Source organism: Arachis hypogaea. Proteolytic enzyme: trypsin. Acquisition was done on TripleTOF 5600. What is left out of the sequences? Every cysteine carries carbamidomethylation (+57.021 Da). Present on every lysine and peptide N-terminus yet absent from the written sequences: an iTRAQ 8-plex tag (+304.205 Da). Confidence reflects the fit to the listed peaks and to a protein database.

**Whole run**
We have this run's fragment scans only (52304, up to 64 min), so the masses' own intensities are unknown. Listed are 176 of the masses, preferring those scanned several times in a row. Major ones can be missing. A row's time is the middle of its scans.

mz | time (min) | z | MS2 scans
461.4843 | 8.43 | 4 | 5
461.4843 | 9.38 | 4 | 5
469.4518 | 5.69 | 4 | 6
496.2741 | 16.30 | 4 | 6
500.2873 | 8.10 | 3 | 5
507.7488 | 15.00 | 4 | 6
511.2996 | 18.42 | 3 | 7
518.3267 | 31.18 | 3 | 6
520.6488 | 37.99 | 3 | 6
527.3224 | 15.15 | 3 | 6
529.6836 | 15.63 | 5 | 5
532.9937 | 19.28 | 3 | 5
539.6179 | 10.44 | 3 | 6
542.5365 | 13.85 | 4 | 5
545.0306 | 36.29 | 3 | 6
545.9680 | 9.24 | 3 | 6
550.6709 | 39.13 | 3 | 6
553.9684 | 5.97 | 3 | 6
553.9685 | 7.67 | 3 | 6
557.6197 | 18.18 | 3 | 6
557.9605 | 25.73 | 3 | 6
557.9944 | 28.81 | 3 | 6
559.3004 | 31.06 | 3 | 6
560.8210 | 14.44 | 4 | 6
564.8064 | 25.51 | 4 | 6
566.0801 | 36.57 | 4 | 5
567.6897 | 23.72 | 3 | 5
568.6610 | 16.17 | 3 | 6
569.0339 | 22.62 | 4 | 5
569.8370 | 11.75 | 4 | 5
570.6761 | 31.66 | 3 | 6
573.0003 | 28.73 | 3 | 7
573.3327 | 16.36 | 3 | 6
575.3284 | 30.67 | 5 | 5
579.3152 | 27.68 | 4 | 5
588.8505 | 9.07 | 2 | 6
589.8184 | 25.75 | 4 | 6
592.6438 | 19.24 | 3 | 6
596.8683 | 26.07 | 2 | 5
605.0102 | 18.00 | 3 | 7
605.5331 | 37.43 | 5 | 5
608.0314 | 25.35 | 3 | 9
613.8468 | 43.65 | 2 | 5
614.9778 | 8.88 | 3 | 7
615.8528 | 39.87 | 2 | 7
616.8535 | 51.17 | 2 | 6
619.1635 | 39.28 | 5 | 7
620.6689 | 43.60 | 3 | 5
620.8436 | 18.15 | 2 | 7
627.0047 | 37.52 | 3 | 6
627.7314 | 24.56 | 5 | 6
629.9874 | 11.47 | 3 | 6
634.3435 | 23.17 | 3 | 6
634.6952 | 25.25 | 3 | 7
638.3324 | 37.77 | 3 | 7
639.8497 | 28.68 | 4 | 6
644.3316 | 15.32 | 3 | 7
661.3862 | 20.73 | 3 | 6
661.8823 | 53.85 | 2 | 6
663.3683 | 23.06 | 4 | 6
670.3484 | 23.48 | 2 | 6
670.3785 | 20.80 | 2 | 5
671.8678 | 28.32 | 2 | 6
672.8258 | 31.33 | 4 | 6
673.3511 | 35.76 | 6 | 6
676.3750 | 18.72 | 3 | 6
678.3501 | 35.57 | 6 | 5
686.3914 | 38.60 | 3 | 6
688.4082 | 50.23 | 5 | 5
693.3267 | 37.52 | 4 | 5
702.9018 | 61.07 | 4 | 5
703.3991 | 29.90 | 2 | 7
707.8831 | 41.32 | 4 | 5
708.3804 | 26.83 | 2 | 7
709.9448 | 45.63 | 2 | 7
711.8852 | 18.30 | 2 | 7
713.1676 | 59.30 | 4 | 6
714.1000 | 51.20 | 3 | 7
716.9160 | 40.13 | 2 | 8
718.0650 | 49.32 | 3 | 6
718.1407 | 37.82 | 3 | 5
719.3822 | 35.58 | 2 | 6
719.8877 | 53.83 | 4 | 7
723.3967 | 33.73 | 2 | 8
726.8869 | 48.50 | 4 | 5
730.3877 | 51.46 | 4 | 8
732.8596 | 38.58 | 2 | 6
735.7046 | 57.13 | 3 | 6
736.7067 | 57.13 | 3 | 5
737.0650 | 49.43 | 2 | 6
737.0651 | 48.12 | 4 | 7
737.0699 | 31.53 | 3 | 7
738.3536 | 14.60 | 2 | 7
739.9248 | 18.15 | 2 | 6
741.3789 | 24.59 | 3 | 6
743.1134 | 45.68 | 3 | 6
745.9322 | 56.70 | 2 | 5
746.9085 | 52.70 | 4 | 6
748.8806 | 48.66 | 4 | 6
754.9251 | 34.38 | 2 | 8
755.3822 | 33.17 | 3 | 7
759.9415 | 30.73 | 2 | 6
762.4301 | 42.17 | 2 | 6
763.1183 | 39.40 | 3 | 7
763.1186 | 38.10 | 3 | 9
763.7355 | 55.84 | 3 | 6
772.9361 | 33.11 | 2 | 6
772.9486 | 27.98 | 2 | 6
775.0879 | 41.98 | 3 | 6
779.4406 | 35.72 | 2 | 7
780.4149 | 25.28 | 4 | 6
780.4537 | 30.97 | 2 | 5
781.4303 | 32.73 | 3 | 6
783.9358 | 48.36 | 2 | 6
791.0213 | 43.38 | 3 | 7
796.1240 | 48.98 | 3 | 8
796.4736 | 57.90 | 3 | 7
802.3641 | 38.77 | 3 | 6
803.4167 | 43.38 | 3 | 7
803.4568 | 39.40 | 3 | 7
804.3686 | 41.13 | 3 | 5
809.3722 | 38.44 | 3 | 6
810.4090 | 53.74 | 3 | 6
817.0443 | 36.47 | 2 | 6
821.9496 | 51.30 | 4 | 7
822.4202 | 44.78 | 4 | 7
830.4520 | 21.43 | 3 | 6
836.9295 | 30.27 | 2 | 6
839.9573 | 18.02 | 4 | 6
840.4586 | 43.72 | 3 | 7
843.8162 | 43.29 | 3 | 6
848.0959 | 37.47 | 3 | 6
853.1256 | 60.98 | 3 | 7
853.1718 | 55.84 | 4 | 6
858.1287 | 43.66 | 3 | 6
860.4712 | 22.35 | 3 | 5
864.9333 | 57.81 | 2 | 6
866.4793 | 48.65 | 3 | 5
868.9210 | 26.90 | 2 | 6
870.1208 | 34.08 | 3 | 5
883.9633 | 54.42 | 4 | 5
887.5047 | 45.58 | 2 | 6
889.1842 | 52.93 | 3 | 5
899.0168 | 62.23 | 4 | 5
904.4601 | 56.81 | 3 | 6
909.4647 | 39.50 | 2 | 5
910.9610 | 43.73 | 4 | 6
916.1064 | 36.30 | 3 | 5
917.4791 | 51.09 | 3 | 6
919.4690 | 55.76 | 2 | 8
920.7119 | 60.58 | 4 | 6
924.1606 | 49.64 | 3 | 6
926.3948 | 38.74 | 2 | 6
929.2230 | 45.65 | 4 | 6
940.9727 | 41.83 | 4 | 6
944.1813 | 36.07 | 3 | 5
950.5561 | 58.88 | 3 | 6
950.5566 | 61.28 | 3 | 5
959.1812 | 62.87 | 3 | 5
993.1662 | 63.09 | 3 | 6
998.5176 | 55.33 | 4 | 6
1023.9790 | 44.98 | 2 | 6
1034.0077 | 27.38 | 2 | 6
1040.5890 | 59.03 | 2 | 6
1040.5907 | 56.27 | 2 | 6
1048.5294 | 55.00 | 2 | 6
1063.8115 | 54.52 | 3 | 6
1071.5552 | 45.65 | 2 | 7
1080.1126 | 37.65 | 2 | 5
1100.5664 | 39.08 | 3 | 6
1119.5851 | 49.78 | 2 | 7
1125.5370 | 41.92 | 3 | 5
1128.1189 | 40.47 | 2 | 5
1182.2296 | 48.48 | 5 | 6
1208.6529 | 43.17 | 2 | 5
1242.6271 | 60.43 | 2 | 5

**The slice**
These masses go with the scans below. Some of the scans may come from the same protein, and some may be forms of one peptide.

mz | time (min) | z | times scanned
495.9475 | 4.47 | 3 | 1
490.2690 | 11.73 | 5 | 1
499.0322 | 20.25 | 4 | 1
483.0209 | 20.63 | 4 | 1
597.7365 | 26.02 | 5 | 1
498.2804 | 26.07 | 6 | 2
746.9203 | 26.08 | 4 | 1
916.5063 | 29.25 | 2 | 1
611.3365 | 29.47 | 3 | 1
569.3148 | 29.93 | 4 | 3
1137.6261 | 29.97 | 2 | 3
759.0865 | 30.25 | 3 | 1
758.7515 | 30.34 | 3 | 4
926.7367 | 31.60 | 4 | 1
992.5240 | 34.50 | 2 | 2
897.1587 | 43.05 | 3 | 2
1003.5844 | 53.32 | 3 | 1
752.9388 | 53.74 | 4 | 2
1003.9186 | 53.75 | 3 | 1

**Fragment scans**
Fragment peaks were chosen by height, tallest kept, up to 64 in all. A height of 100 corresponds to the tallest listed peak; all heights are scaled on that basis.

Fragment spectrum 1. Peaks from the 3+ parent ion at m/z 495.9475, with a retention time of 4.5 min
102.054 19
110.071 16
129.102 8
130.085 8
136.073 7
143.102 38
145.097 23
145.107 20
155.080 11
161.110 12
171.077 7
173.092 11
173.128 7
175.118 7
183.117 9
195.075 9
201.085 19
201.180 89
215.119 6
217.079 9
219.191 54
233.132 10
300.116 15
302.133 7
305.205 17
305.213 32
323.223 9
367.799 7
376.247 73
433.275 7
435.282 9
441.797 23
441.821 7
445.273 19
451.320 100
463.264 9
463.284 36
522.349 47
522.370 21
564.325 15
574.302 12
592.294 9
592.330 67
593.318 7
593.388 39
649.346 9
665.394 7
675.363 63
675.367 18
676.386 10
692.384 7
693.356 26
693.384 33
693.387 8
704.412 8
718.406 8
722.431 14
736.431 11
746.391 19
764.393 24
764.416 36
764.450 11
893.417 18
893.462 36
Labelled peaks: y1 (451.320), y2 (522.349), y3 (593.388), y4 (722.431), b1 (376.247), b2 (463.284), b3 (592.330), b4 (693.384), b5 (764.416), b6 (893.462), y4-H2O (704.412), b2-H2O (445.273), b3-H2O (574.302), b4-H2O (675.363), b5-H2O (746.391), a2 (435.282), a3 (564.325), int. TA-CO (145.097), int. TA-H2O (155.080), int. TA (173.092), E immonium (102.054), tag ion (305.213)
Leading candidate: ASETAEAAK
Probability correct: 99%
Could also be: nothing close

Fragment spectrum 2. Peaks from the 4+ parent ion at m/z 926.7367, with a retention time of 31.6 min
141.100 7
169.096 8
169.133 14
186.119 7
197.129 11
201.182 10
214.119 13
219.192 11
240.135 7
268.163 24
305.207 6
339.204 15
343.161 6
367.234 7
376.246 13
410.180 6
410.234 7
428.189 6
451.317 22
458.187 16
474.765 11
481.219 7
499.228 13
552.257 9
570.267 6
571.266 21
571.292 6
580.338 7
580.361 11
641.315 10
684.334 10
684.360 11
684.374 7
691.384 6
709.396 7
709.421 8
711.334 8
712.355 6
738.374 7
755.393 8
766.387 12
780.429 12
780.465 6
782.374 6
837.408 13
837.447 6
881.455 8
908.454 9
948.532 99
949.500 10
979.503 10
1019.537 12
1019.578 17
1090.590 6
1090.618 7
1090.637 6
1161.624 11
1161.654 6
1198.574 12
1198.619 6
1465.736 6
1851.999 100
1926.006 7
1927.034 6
Labelled peaks: no assignments
Leading candidate: no reliable match

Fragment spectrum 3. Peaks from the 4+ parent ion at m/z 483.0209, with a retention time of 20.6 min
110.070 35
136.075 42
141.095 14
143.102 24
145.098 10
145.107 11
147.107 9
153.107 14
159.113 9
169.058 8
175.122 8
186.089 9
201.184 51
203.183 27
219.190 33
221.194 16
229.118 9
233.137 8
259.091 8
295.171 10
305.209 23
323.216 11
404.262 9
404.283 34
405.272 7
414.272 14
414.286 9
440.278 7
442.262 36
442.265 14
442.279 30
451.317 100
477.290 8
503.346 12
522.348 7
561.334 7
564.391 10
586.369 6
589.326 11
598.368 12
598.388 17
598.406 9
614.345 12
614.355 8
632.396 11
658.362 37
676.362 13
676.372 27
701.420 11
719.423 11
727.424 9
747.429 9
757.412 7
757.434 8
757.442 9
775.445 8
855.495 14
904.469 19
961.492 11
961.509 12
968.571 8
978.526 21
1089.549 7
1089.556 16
Labelled peaks: y1 (451.317), y2 (598.388), y3 (727.424), y5 (968.571), b1 (442.265), b2^2+ (295.171), b3 (676.372), b4 (775.445), b5 (904.469), b6 (961.509), b7 (1089.556), b3-H2O (658.362), b4-H2O (757.434), a1 (414.272), a2 (561.334), H immonium (110.070)
Leading candidate: HFSVEGQLEFK
Probability correct: 99%
Could also be: nothing close

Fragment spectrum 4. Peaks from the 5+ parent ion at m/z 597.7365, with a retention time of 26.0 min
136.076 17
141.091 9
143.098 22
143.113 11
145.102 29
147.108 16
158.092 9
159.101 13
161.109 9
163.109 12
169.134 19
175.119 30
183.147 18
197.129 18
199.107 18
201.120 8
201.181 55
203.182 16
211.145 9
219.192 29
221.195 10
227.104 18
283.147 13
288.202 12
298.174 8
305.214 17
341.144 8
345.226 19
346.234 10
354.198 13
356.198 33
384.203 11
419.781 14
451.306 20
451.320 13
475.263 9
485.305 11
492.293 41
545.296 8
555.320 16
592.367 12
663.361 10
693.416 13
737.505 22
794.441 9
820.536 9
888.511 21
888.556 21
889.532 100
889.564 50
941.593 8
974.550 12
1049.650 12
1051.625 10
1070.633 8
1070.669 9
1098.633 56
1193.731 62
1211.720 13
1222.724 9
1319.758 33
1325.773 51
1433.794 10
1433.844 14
Labelled peaks: y1 (451.320), y6^2+ (555.320), y7 (1222.724), y8 (1319.758), y9 (1433.794), b1 (737.505), b2^2+ (419.781), b3^2+ (485.305), b4 (1098.633), b5 (1211.720), b6 (1325.773), b2-H2O (820.536), b5-H2O (1193.731), a3 (941.593), int. NPE (341.144), tag ion (305.214)
Leading candidate: KTMEINPENPIMEELRK
Probability correct: 99%
Could also be: nothing close

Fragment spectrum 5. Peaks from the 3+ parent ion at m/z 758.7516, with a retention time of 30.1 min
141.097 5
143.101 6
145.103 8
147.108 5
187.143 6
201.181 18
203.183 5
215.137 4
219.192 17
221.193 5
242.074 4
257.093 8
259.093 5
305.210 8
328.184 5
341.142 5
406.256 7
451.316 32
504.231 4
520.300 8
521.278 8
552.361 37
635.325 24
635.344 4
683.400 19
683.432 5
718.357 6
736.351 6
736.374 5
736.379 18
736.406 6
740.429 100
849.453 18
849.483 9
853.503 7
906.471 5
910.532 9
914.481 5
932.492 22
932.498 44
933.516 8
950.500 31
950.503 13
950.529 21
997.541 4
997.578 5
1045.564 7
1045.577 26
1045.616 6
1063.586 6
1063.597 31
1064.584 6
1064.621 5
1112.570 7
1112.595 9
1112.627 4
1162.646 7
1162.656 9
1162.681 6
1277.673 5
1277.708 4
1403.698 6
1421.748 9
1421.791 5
Labelled peaks: y1 (451.316), y2 (552.361), y3 (683.400), y4 (740.429), y5 (853.503), y6 (910.532), y7 (997.578), y8 (1112.595), b1 (406.256), b2 (520.300), b3 (635.325), b4 (736.379), b5 (849.453), b6 (950.503), b7 (1063.597), b8 (1162.656), b9 (1277.673), b11 (1421.748), b4-H2O (718.357), b6-H2O (932.498), b7-H2O (1045.577), b11-H2O (1403.698), int. TL-CO (187.143), int. TL (215.137), int. IVD (328.184), tag ion (305.210)
Leading candidate: TNN[Deamidated]TLTIVDSGIGMTK
Probability correct: 80%
Could also be: TN[Deamidated]NTLTIVDSGIGMTK (prob. 20%)
The site of the modification is ambiguous.

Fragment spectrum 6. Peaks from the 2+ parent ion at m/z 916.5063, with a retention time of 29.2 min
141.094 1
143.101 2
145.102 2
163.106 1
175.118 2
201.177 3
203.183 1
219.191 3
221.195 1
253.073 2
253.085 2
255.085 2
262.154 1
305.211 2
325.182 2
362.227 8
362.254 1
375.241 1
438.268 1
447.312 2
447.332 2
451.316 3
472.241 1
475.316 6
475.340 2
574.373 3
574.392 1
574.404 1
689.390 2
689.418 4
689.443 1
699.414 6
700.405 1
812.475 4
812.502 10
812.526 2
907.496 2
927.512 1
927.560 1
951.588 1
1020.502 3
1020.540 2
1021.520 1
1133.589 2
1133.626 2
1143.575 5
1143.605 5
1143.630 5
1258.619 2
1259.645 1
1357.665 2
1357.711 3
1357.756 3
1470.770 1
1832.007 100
Labelled peaks: y1 (175.118), y2 (262.154), y3 (375.241), y6 (699.414), y7 (812.502), y8 (927.512), y10 (1143.605), y11 (1258.619), y12 (1357.711), y13 (1470.770), b1 (362.227), b2 (475.316), b3 (574.392), b4 (689.418), b7 (1020.502), b8 (1133.589), precursor-H2O^2+ (907.496), precursor (1832.007), int. LPLN (438.268), tag ion (305.211)
Leading candidate: GIVDSEDLPLNISR
Probability correct: 99%
Could also be: nothing close

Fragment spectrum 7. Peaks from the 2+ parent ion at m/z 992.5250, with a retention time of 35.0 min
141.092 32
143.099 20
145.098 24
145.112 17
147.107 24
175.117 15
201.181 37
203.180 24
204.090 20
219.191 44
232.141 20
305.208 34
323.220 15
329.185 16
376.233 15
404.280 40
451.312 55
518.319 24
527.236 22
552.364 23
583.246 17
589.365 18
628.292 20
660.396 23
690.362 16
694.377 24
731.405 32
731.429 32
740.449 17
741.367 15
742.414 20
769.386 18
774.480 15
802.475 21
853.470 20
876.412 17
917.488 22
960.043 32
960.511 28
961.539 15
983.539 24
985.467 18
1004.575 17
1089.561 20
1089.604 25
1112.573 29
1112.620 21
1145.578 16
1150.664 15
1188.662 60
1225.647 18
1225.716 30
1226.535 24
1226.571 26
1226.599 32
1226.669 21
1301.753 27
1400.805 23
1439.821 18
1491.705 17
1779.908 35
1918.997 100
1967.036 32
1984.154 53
Labelled peaks: no assignments
Leading candidate: no peptide assigned

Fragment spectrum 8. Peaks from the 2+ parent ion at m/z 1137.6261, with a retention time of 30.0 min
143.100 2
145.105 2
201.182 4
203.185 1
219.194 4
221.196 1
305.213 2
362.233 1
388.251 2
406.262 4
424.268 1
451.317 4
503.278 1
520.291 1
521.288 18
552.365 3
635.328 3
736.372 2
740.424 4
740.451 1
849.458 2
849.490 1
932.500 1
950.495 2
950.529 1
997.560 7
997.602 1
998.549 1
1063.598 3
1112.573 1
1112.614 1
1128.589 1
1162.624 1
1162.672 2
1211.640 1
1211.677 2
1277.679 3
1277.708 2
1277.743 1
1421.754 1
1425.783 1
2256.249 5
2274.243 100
Labelled peaks: y1 (451.317), y2 (552.365), y4 (740.424), y7 (997.560), y8 (1112.573), y9 (1211.677), y11 (1425.783), b1 (406.262), b2 (521.288), b3 (635.328), b4 (736.372), b5 (849.458), b6 (950.495), b7 (1063.598), b8 (1162.672), b9 (1277.679), b11 (1421.754), b2-H2O (503.278), b6-H2O (932.500), precursor (2274.243), tag ion (305.213)
Leading candidate: TN[Deamidated]NTLTIVDSGIGMTK
Probability correct: 98%
Could also be: nothing close

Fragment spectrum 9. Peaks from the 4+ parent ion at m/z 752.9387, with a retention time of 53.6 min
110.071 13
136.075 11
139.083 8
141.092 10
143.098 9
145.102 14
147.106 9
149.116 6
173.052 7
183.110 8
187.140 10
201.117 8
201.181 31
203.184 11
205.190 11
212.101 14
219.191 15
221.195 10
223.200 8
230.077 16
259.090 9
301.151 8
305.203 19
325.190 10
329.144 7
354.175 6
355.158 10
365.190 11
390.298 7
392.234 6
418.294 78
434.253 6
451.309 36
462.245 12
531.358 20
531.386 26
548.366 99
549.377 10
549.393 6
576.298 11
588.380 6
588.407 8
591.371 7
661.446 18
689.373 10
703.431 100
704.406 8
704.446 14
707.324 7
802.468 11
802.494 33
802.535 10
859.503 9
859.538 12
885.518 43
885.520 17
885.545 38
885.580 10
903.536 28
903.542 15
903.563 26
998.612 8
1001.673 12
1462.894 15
Labelled peaks: y2 (548.366), y3 (661.446), y6 (1001.673), y10 (1462.894), b1 (418.294), b2 (531.386), b3 (588.407), b4 (703.431), b5 (802.494), b6 (903.542), b6-H2O (885.545), b7-H2O (998.612), a1 (390.298), int. PN (212.101), int. N[Deamidated]GG (230.077), int. N[Deamidated]GGV (329.144), int. NIH (365.190), int. PNIH (462.245), int. PNIHNL (689.373), H immonium (110.071)
Leading candidate: LLGDVTIAN[Deamidated]GGVMPNIHNLLLPK
Probability correct: 75%
Could also be: LLGDVTIANGGVMPNIHNLLLPK isolated at M+1 (prob. 5%)
The extra dalton could be deamidation or an isotope peak.

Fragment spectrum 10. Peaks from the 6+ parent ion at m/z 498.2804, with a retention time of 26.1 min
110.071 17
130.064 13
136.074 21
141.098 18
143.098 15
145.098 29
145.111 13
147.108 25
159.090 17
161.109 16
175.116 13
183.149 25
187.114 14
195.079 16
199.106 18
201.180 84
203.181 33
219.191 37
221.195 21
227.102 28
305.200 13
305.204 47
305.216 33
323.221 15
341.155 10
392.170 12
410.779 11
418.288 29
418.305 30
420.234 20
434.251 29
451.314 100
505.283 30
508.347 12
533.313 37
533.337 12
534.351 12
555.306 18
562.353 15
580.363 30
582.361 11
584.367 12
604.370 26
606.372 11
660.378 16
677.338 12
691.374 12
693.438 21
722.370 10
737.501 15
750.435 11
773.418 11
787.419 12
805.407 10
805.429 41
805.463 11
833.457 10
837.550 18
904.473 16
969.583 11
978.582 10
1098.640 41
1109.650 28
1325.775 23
The same neutral mass as scan 4, at another charge and at about the same time. Shared peaks include scan 4's b1, b4, b6, y1 and y6^2+.
Labelled peaks: y1 (451.314), y5 (978.582), y6 (1109.650), y6^2+ (555.306), y8^2+ (660.378), b1 (737.501), b3 (969.583), b4 (1098.640), b5^2+ (606.372), b6 (1325.775), b9^2+ (833.457), y10-NH3^2+ (773.418), b2-H2O^2+ (410.779)
Leading candidate: KTMEINPENPIMEELRK
Probability correct: 99%
Could also be: nothing close

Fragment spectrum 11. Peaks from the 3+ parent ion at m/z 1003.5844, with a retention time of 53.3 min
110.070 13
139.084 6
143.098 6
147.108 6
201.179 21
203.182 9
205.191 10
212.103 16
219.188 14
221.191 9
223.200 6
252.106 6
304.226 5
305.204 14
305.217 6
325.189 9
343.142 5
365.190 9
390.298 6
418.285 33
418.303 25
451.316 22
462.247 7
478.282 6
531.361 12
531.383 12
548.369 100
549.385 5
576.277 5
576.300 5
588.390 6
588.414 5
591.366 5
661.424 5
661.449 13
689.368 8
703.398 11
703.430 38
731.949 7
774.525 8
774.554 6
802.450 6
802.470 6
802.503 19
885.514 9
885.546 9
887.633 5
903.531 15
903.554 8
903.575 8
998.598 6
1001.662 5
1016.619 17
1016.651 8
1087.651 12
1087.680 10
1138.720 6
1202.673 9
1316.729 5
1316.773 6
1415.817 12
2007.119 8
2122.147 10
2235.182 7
Labelled peaks: y1 (451.316), y2 (548.369), y3 (661.449), y4 (774.525), y5 (887.633), y6 (1001.662), y7 (1138.720), y10^2+ (731.949), b1 (418.303), b2 (531.383), b4 (703.430), b5 (802.503), b6 (903.554), b7 (1016.619), b8 (1087.680), b9 (1202.673), b11 (1316.729), b12 (1415.817), b18 (2122.147), b19 (2235.182), b6-H2O (885.546), a1 (390.298), int. PN (212.103), int. HN (252.106), int. PNI (325.189), int. MPN (343.142), int. NIH (365.190), int. PNIH (462.247), int. PNIHNL (689.368), H immonium (110.070)
Leading candidate: LLGDVTIAN[Deamidated]GGVMPNIHNLLLPK
Probability correct: 95%
Could also be: nothing close

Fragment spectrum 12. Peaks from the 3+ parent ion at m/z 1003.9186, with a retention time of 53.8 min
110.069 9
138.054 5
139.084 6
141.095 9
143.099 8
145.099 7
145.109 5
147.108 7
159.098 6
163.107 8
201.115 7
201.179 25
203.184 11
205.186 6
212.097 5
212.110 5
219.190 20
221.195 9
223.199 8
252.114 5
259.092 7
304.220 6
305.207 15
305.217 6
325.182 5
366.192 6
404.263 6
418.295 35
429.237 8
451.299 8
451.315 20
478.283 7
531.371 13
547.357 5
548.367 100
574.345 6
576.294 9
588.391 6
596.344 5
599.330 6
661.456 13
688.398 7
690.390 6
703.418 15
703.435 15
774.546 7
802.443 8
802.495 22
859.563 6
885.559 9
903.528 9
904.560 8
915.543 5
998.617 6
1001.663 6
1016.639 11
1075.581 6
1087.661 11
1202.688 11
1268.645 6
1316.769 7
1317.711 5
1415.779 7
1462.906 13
Labelled peaks: y1 (451.315), y2 (548.367), y3 (661.456), y4 (774.546), y6 (1001.663), y10 (1462.906), b1 (418.295), b2 (531.371), b3 (588.391), b4 (703.435), b5 (802.495), b6 (903.528), b7 (1016.639), b8 (1087.661), b9 (1202.688), b12 (1415.779), b7-H2O (998.617), H immonium (110.069)
Leading candidate: LLGDVTIAN[Deamidated]GGVMPNIHNLLLPK isolated at M+1
Probability correct: 90%
Could also be: nothing close

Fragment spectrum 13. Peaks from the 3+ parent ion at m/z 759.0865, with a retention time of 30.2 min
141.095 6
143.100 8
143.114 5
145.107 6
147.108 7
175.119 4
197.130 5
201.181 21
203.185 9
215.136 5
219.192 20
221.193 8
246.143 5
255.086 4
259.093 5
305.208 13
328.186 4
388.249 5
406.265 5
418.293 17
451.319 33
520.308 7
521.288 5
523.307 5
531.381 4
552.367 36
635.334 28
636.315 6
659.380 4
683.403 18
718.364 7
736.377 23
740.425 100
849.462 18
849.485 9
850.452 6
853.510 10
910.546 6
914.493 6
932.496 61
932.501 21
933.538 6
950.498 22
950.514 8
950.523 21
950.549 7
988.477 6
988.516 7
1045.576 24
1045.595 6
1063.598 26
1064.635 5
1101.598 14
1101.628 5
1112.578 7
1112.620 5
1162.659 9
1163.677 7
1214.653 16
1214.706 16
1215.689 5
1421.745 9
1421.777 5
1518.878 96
Labelled peaks: y1 (451.319), y2 (552.367), y3 (683.403), y4 (740.425), y5 (853.510), y6 (910.546), y8 (1112.578), b1 (406.265), b2 (521.288), b3 (635.334), b4 (736.377), b5 (849.462), b6 (950.514), b7 (1063.598), b8 (1162.659), b11 (1421.745), b4-H2O (718.364), b6-H2O (932.501), b7-H2O (1045.576), int. IVD (328.186)
Leading candidate: TN[Deamidated]NTLTIVDSGIGMTK isolated at M+1
Probability correct: 60%
Could also be: TNN[Deamidated]TLTIVDSGIGMTK isolated at M+1 (prob. 30%)

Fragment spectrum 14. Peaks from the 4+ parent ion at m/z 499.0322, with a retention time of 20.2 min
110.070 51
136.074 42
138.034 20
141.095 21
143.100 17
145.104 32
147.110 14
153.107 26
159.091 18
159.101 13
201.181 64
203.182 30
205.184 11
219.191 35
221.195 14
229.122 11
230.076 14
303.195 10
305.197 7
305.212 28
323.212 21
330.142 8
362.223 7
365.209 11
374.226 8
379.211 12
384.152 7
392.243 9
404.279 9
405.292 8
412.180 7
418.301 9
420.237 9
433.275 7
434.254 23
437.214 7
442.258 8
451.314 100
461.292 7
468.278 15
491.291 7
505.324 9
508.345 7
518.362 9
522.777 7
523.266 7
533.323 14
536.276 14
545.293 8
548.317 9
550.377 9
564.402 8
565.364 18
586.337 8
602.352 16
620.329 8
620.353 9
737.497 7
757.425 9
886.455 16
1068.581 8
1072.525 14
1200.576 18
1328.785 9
Labelled peaks: y1 (451.314), y2 (565.364), b1 (434.254), b2 (533.323), b3 (620.353), b4 (757.425), b4^2+ (379.211), b5 (886.455), b6 (1072.525), b7 (1200.576), b3-H2O (602.352), a2 (505.324), H immonium (110.070), W immonium (159.091), tag ion (305.212)
Leading candidate: EVSHEWQLINK isolated at M+2
Probability correct: 90%
Could also be: EVSHEWQ[Deamidated]LINK isolated at M+1 (prob. 10%)
The extra dalton could be deamidation or an isotope peak.

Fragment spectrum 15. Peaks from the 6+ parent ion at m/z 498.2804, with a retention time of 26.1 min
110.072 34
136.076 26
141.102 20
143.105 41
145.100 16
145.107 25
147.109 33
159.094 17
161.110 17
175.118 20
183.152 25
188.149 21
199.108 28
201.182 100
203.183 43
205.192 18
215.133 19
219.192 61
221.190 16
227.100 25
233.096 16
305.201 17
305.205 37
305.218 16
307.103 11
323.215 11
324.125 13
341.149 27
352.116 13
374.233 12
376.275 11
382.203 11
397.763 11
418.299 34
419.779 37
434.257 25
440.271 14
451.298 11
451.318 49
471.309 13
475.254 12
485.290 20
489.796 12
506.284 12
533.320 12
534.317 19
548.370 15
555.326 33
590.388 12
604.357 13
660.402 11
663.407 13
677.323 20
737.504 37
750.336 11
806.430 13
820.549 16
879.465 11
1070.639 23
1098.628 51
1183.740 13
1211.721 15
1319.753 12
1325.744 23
The same precursor as scan 10 and at about the same time. Recurring here: that scan's b1, b4 and y1.
Labelled peaks: y1 (451.318), y5^2+ (489.796), y6^2+ (555.326), y8 (1319.753), b1 (737.504), b2^2+ (419.779), b4 (1098.628), b5 (1211.721), b6 (1325.744), y2-NH3 (590.388), b2-H2O (820.549), a4 (1070.639)
Leading candidate: KTMEINPENPIMEELRK
Probability correct: 99%
Could also be: nothing close

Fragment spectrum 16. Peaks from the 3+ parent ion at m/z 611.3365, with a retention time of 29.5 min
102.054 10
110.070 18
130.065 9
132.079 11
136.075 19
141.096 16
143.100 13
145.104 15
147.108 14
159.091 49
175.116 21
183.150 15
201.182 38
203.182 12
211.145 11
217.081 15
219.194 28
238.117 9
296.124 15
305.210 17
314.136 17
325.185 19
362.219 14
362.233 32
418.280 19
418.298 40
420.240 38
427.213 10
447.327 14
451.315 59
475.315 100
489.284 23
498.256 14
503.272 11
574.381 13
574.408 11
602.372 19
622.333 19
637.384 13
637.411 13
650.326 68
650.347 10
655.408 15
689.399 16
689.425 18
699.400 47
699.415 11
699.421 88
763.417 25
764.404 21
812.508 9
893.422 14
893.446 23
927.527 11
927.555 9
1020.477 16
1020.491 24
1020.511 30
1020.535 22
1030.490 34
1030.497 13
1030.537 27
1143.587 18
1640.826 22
The same neutral mass as scan 6, in a different charge state and at about the same time. Recurring here: scan 6's b3, b4, b7, y1, y6, y7, y8 and y10.
Labelled peaks: y1 (175.116), y4 (489.284), y5 (602.372), y6 (699.415), y7 (812.508), y8 (927.527), y10 (1143.587), b1 (362.233), b2 (475.315), b3 (574.381), b4 (689.425), b7 (1020.511), a2 (447.327), int. PLN (325.185), E immonium (102.054)
Leading candidate: GIVDSEDLPLNISR
Probability correct: 99%
Could also be: nothing close

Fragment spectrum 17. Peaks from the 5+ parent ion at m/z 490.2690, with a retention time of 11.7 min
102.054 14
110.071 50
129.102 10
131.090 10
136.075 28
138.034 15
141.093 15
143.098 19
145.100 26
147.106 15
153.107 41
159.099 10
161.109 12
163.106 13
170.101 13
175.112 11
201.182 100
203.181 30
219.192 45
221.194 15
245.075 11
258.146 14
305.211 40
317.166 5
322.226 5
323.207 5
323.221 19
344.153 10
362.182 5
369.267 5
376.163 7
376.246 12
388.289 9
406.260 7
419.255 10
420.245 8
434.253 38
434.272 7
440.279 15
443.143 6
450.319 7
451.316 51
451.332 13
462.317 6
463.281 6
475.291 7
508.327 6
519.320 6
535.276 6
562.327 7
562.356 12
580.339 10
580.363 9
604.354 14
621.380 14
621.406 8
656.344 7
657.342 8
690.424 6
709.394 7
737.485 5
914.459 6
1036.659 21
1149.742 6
Labelled peaks: y1 (451.316), y2 (580.363), y3 (709.394), b1 (434.253), b3 (604.354), b4 (1036.659), b5 (1149.742), y2-H2O (562.356), a1 (406.260), a2 (463.281), E immonium (102.054), tag ion (305.211)
Leading candidate: EGLKLDDETEEEK
Probability correct: 99%
Could also be: nothing close

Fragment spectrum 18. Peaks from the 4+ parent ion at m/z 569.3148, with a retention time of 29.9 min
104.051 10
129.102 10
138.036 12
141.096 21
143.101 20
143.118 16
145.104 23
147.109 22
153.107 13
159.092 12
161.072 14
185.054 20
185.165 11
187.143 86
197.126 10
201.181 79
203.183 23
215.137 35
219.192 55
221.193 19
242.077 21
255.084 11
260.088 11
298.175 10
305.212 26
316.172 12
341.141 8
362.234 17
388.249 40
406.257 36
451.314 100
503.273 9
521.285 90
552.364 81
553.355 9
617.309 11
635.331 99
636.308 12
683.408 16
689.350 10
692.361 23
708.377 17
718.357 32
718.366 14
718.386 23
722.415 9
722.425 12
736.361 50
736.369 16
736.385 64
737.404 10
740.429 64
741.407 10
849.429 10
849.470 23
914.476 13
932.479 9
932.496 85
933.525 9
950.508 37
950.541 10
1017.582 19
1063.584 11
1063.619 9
The same neutral mass as scan 8, in a different charge state and at about the same time. The peaks in common include that scan's b3, b4, b5, b6, b7, y1, y2 and y4.
Labelled peaks: y1 (451.314), y2 (552.364), y3 (683.408), y4 (740.429), b1 (406.257), b2 (521.285), b3 (635.331), b4 (736.385), b5 (849.470), b6 (950.508), b7 (1063.584), y4-H2O (722.415), b2-H2O (503.273), b3-H2O (617.309), b4-H2O (718.366), b6-H2O (932.496), a4 (708.377), int. TL-CO (187.143), int. TL (215.137), int. DSG-H2O (242.077), int. DSG (260.088), M immonium (104.051), tag ion (305.212)
Leading candidate: TN[Deamidated]NTLTIVDSGIGMTK
Probability correct: 95%
Could also be: TNN[Deamidated]TLTIVDSGIGMTK (prob. 5%)
The site of the modification is ambiguous.

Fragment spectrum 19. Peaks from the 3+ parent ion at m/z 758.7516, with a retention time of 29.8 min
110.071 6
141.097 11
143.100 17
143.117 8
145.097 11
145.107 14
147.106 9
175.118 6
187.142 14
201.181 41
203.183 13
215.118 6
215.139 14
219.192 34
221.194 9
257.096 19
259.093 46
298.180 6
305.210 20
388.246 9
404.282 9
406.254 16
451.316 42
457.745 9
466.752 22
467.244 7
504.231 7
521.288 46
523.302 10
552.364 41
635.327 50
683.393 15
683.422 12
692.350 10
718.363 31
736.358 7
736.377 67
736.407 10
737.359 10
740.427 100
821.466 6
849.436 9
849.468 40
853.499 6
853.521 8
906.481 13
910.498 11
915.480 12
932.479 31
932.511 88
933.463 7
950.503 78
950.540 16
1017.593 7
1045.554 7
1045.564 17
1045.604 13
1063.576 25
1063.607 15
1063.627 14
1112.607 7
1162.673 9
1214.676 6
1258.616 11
The same neutral mass as scan 18, at another charge and at about the same time. Recurring here: that scan's b4, b5, b6, b7, y1, y2, y3 and y4.
Labelled peaks: y1 (451.316), y2 (552.364), y3 (683.393), y4 (740.427), y5 (853.521), y8 (1112.607), b1 (406.254), b2 (521.288), b3 (635.327), b4 (736.377), b5 (849.468), b6 (950.503), b7 (1063.607), b8 (1162.673), b4-H2O (718.363), b6-H2O (932.511), b7-H2O (1045.564), a5 (821.466), int. TL-CO (187.142), int. TL (215.139), tag ion (305.210)
Leading candidate: TN[Deamidated]NTLTIVDSGIGMTK
Probability correct: 90%
Could also be: TNN[Deamidated]TLTIVDSGIGMTK (prob. 5%)
The site of the modification is ambiguous.

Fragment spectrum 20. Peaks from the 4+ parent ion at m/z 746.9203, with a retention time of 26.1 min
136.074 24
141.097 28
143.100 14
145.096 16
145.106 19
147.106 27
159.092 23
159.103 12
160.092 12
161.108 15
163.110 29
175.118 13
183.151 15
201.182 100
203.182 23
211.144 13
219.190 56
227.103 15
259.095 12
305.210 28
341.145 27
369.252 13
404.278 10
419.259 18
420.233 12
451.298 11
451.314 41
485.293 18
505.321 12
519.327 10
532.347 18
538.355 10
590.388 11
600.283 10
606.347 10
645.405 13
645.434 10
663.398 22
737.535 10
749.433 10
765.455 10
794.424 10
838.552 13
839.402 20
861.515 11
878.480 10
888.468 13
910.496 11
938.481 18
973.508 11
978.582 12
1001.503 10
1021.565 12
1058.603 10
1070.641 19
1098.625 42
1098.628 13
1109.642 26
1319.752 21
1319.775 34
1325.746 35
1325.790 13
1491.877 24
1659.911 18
Same neutral mass as scan 4, in a different charge state and at about the same time. Recurring here: that scan's b4, b6, y1 and y8.
Labelled peaks: y1 (451.314), y5 (978.582), y6 (1109.642), y8 (1319.775), y11 (1659.911), b2 (838.552), b4 (1098.628), b6 (1325.790), b6^2+ (663.398), y2-NH3 (590.388), y12-H2O^2+ (878.480)
Leading candidate: KTMEINPENPIMEELRK
Probability correct: 90%
Could also be: nothing close

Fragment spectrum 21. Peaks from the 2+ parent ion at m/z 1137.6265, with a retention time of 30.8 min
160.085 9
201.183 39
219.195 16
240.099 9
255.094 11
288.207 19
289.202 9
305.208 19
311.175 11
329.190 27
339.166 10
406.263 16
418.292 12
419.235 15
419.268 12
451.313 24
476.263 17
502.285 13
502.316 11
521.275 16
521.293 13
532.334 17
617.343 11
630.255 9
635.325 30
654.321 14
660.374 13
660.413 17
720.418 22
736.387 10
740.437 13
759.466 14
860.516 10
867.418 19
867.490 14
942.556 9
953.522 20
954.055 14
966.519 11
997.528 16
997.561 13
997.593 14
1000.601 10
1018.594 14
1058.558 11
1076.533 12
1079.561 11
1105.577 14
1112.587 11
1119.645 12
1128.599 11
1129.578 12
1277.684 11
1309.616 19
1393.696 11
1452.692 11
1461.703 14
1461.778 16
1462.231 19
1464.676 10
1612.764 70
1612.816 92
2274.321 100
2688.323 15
The same precursor as scan 8. Shared peaks include that scan's b2, b3, b4, b9, y1, y4, y7 and y8.
Labelled peaks: y1 (451.313), y4 (740.437), y7 (997.561), y8 (1112.587), b1 (406.263), b2 (521.293), b3 (635.325), b4 (736.387), b9 (1277.684)
Leading candidate: TN[Deamidated]NTLTIVDSGIGMTK
Probability correct: 65%
Could also be: TNN[Deamidated]TLTIVDSGIGMTK (prob. 25%)
The site of the modification is ambiguous.

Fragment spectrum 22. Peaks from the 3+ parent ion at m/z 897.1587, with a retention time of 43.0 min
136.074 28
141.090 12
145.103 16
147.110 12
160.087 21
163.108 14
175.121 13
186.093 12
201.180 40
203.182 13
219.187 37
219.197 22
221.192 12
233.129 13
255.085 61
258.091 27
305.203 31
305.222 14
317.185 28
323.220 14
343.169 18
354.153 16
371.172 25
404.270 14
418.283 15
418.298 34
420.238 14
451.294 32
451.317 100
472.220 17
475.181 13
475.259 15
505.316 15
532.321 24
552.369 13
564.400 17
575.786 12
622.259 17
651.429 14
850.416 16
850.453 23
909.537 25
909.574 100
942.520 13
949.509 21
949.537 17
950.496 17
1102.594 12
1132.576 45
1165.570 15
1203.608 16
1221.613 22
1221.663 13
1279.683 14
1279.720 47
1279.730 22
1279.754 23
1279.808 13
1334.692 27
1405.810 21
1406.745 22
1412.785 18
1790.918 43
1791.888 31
Labelled peaks: y1 (451.317), y2 (552.369), b1 (418.298), b5 (850.453), b6 (949.509), b9 (1221.613), b10 (1334.692), y6-NH3^2+ (505.316), b8-H2O (1132.576), b9-H2O (1203.608), int. PCIT (472.220)
Leading candidate: LSCGQVNSALAPCITFLTK isolated at M+1
Probability correct: 90%
Could also be: nothing close

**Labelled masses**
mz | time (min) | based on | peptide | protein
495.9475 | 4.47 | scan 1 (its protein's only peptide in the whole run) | ASETAEAAK | Late embryogenesis abundant protein ECP63-like domain-containing protein (A0A445E780) (rests on one peptide)
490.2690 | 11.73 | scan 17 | EGLKLDDETEEEK | a variant or close relative of Histidine kinase/HSP90-like ATPase domain-containing protein (A0A445C2X2)
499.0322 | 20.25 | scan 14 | EVSHEWQLINK isolated at M+2 | a variant or close relative of Histidine kinase/HSP90-like ATPase domain-containing protein (A0A445C2X2)
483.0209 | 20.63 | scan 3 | HFSVEGQLEFK | Histidine kinase/HSP90-like ATPase domain-containing protein (A0A445C2X2)
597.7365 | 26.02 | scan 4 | KTMEINPENPIMEELRK | Histidine kinase/HSP90-like ATPase domain-containing protein (A0A445C2X2)
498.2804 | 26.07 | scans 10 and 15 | KTMEINPENPIMEELRK | Histidine kinase/HSP90-like ATPase domain-containing protein (A0A445C2X2)
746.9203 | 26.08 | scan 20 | KTMEINPENPIMEELRK | Histidine kinase/HSP90-like ATPase domain-containing protein (A0A445C2X2)
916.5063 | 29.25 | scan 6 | GIVDSEDLPLNISR | Histidine kinase/HSP90-like ATPase domain-containing protein (A0A445C2X2)
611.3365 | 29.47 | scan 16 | GIVDSEDLPLNISR | Histidine kinase/HSP90-like ATPase domain-containing protein (A0A445C2X2)
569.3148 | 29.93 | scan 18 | TN[Deamidated]NTLTIVDSGIGMTK (site uncertain) | a variant or close relative of Histidine kinase/HSP90-like ATPase domain-containing protein (A0A445C2X2)
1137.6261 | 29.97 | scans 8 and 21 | TN[Deamidated]NTLTIVDSGIGMTK | a variant or close relative of Histidine kinase/HSP90-like ATPase domain-containing protein (A0A445C2X2)
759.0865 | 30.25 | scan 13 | TN[Deamidated]NTLTIVDSGIGMTK isolated at M+1 (uncertain) | a variant or close relative of Histidine kinase/HSP90-like ATPase domain-containing protein (A0A445C2X2)
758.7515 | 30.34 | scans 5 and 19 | TN[Deamidated]NTLTIVDSGIGMTK (site uncertain) | a variant or close relative of Histidine kinase/HSP90-like ATPase domain-containing protein (A0A445C2X2)
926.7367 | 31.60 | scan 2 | unassigned | -
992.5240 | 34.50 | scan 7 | unassigned | -
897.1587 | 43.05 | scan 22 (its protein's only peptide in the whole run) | LSCGQVNSALAPCITFLTK isolated at M+1 | Non-specific lipid-transfer protein (B6CG41) (rests on one peptide)
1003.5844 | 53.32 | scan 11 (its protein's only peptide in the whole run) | LLGDVTIAN[Deamidated]GGVMPNIHNLLLPK | Histone H2A (A0A445A444) (rests on one peptide)
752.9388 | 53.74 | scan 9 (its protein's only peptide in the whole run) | LLGDVTIAN[Deamidated]GGVMPNIHNLLLPK (uncertain) | Histone H2A (A0A445A444), if the peptide is right (rests on one peptide)
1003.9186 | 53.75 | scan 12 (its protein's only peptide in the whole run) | LLGDVTIAN[Deamidated]GGVMPNIHNLLLPK isolated at M+1 | Histone H2A (A0A445A444) (rests on one peptide)

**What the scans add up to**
- Scans 3, 4, 5, 6, 8, 10, 13, 14, 15, 16, 17, 18, 19, 20 and 21: 6 peptides of Histidine kinase/HSP90-like ATPase domain-containing protein (Ahy_A07g031110, A0A445C2X2) or of its close relatives.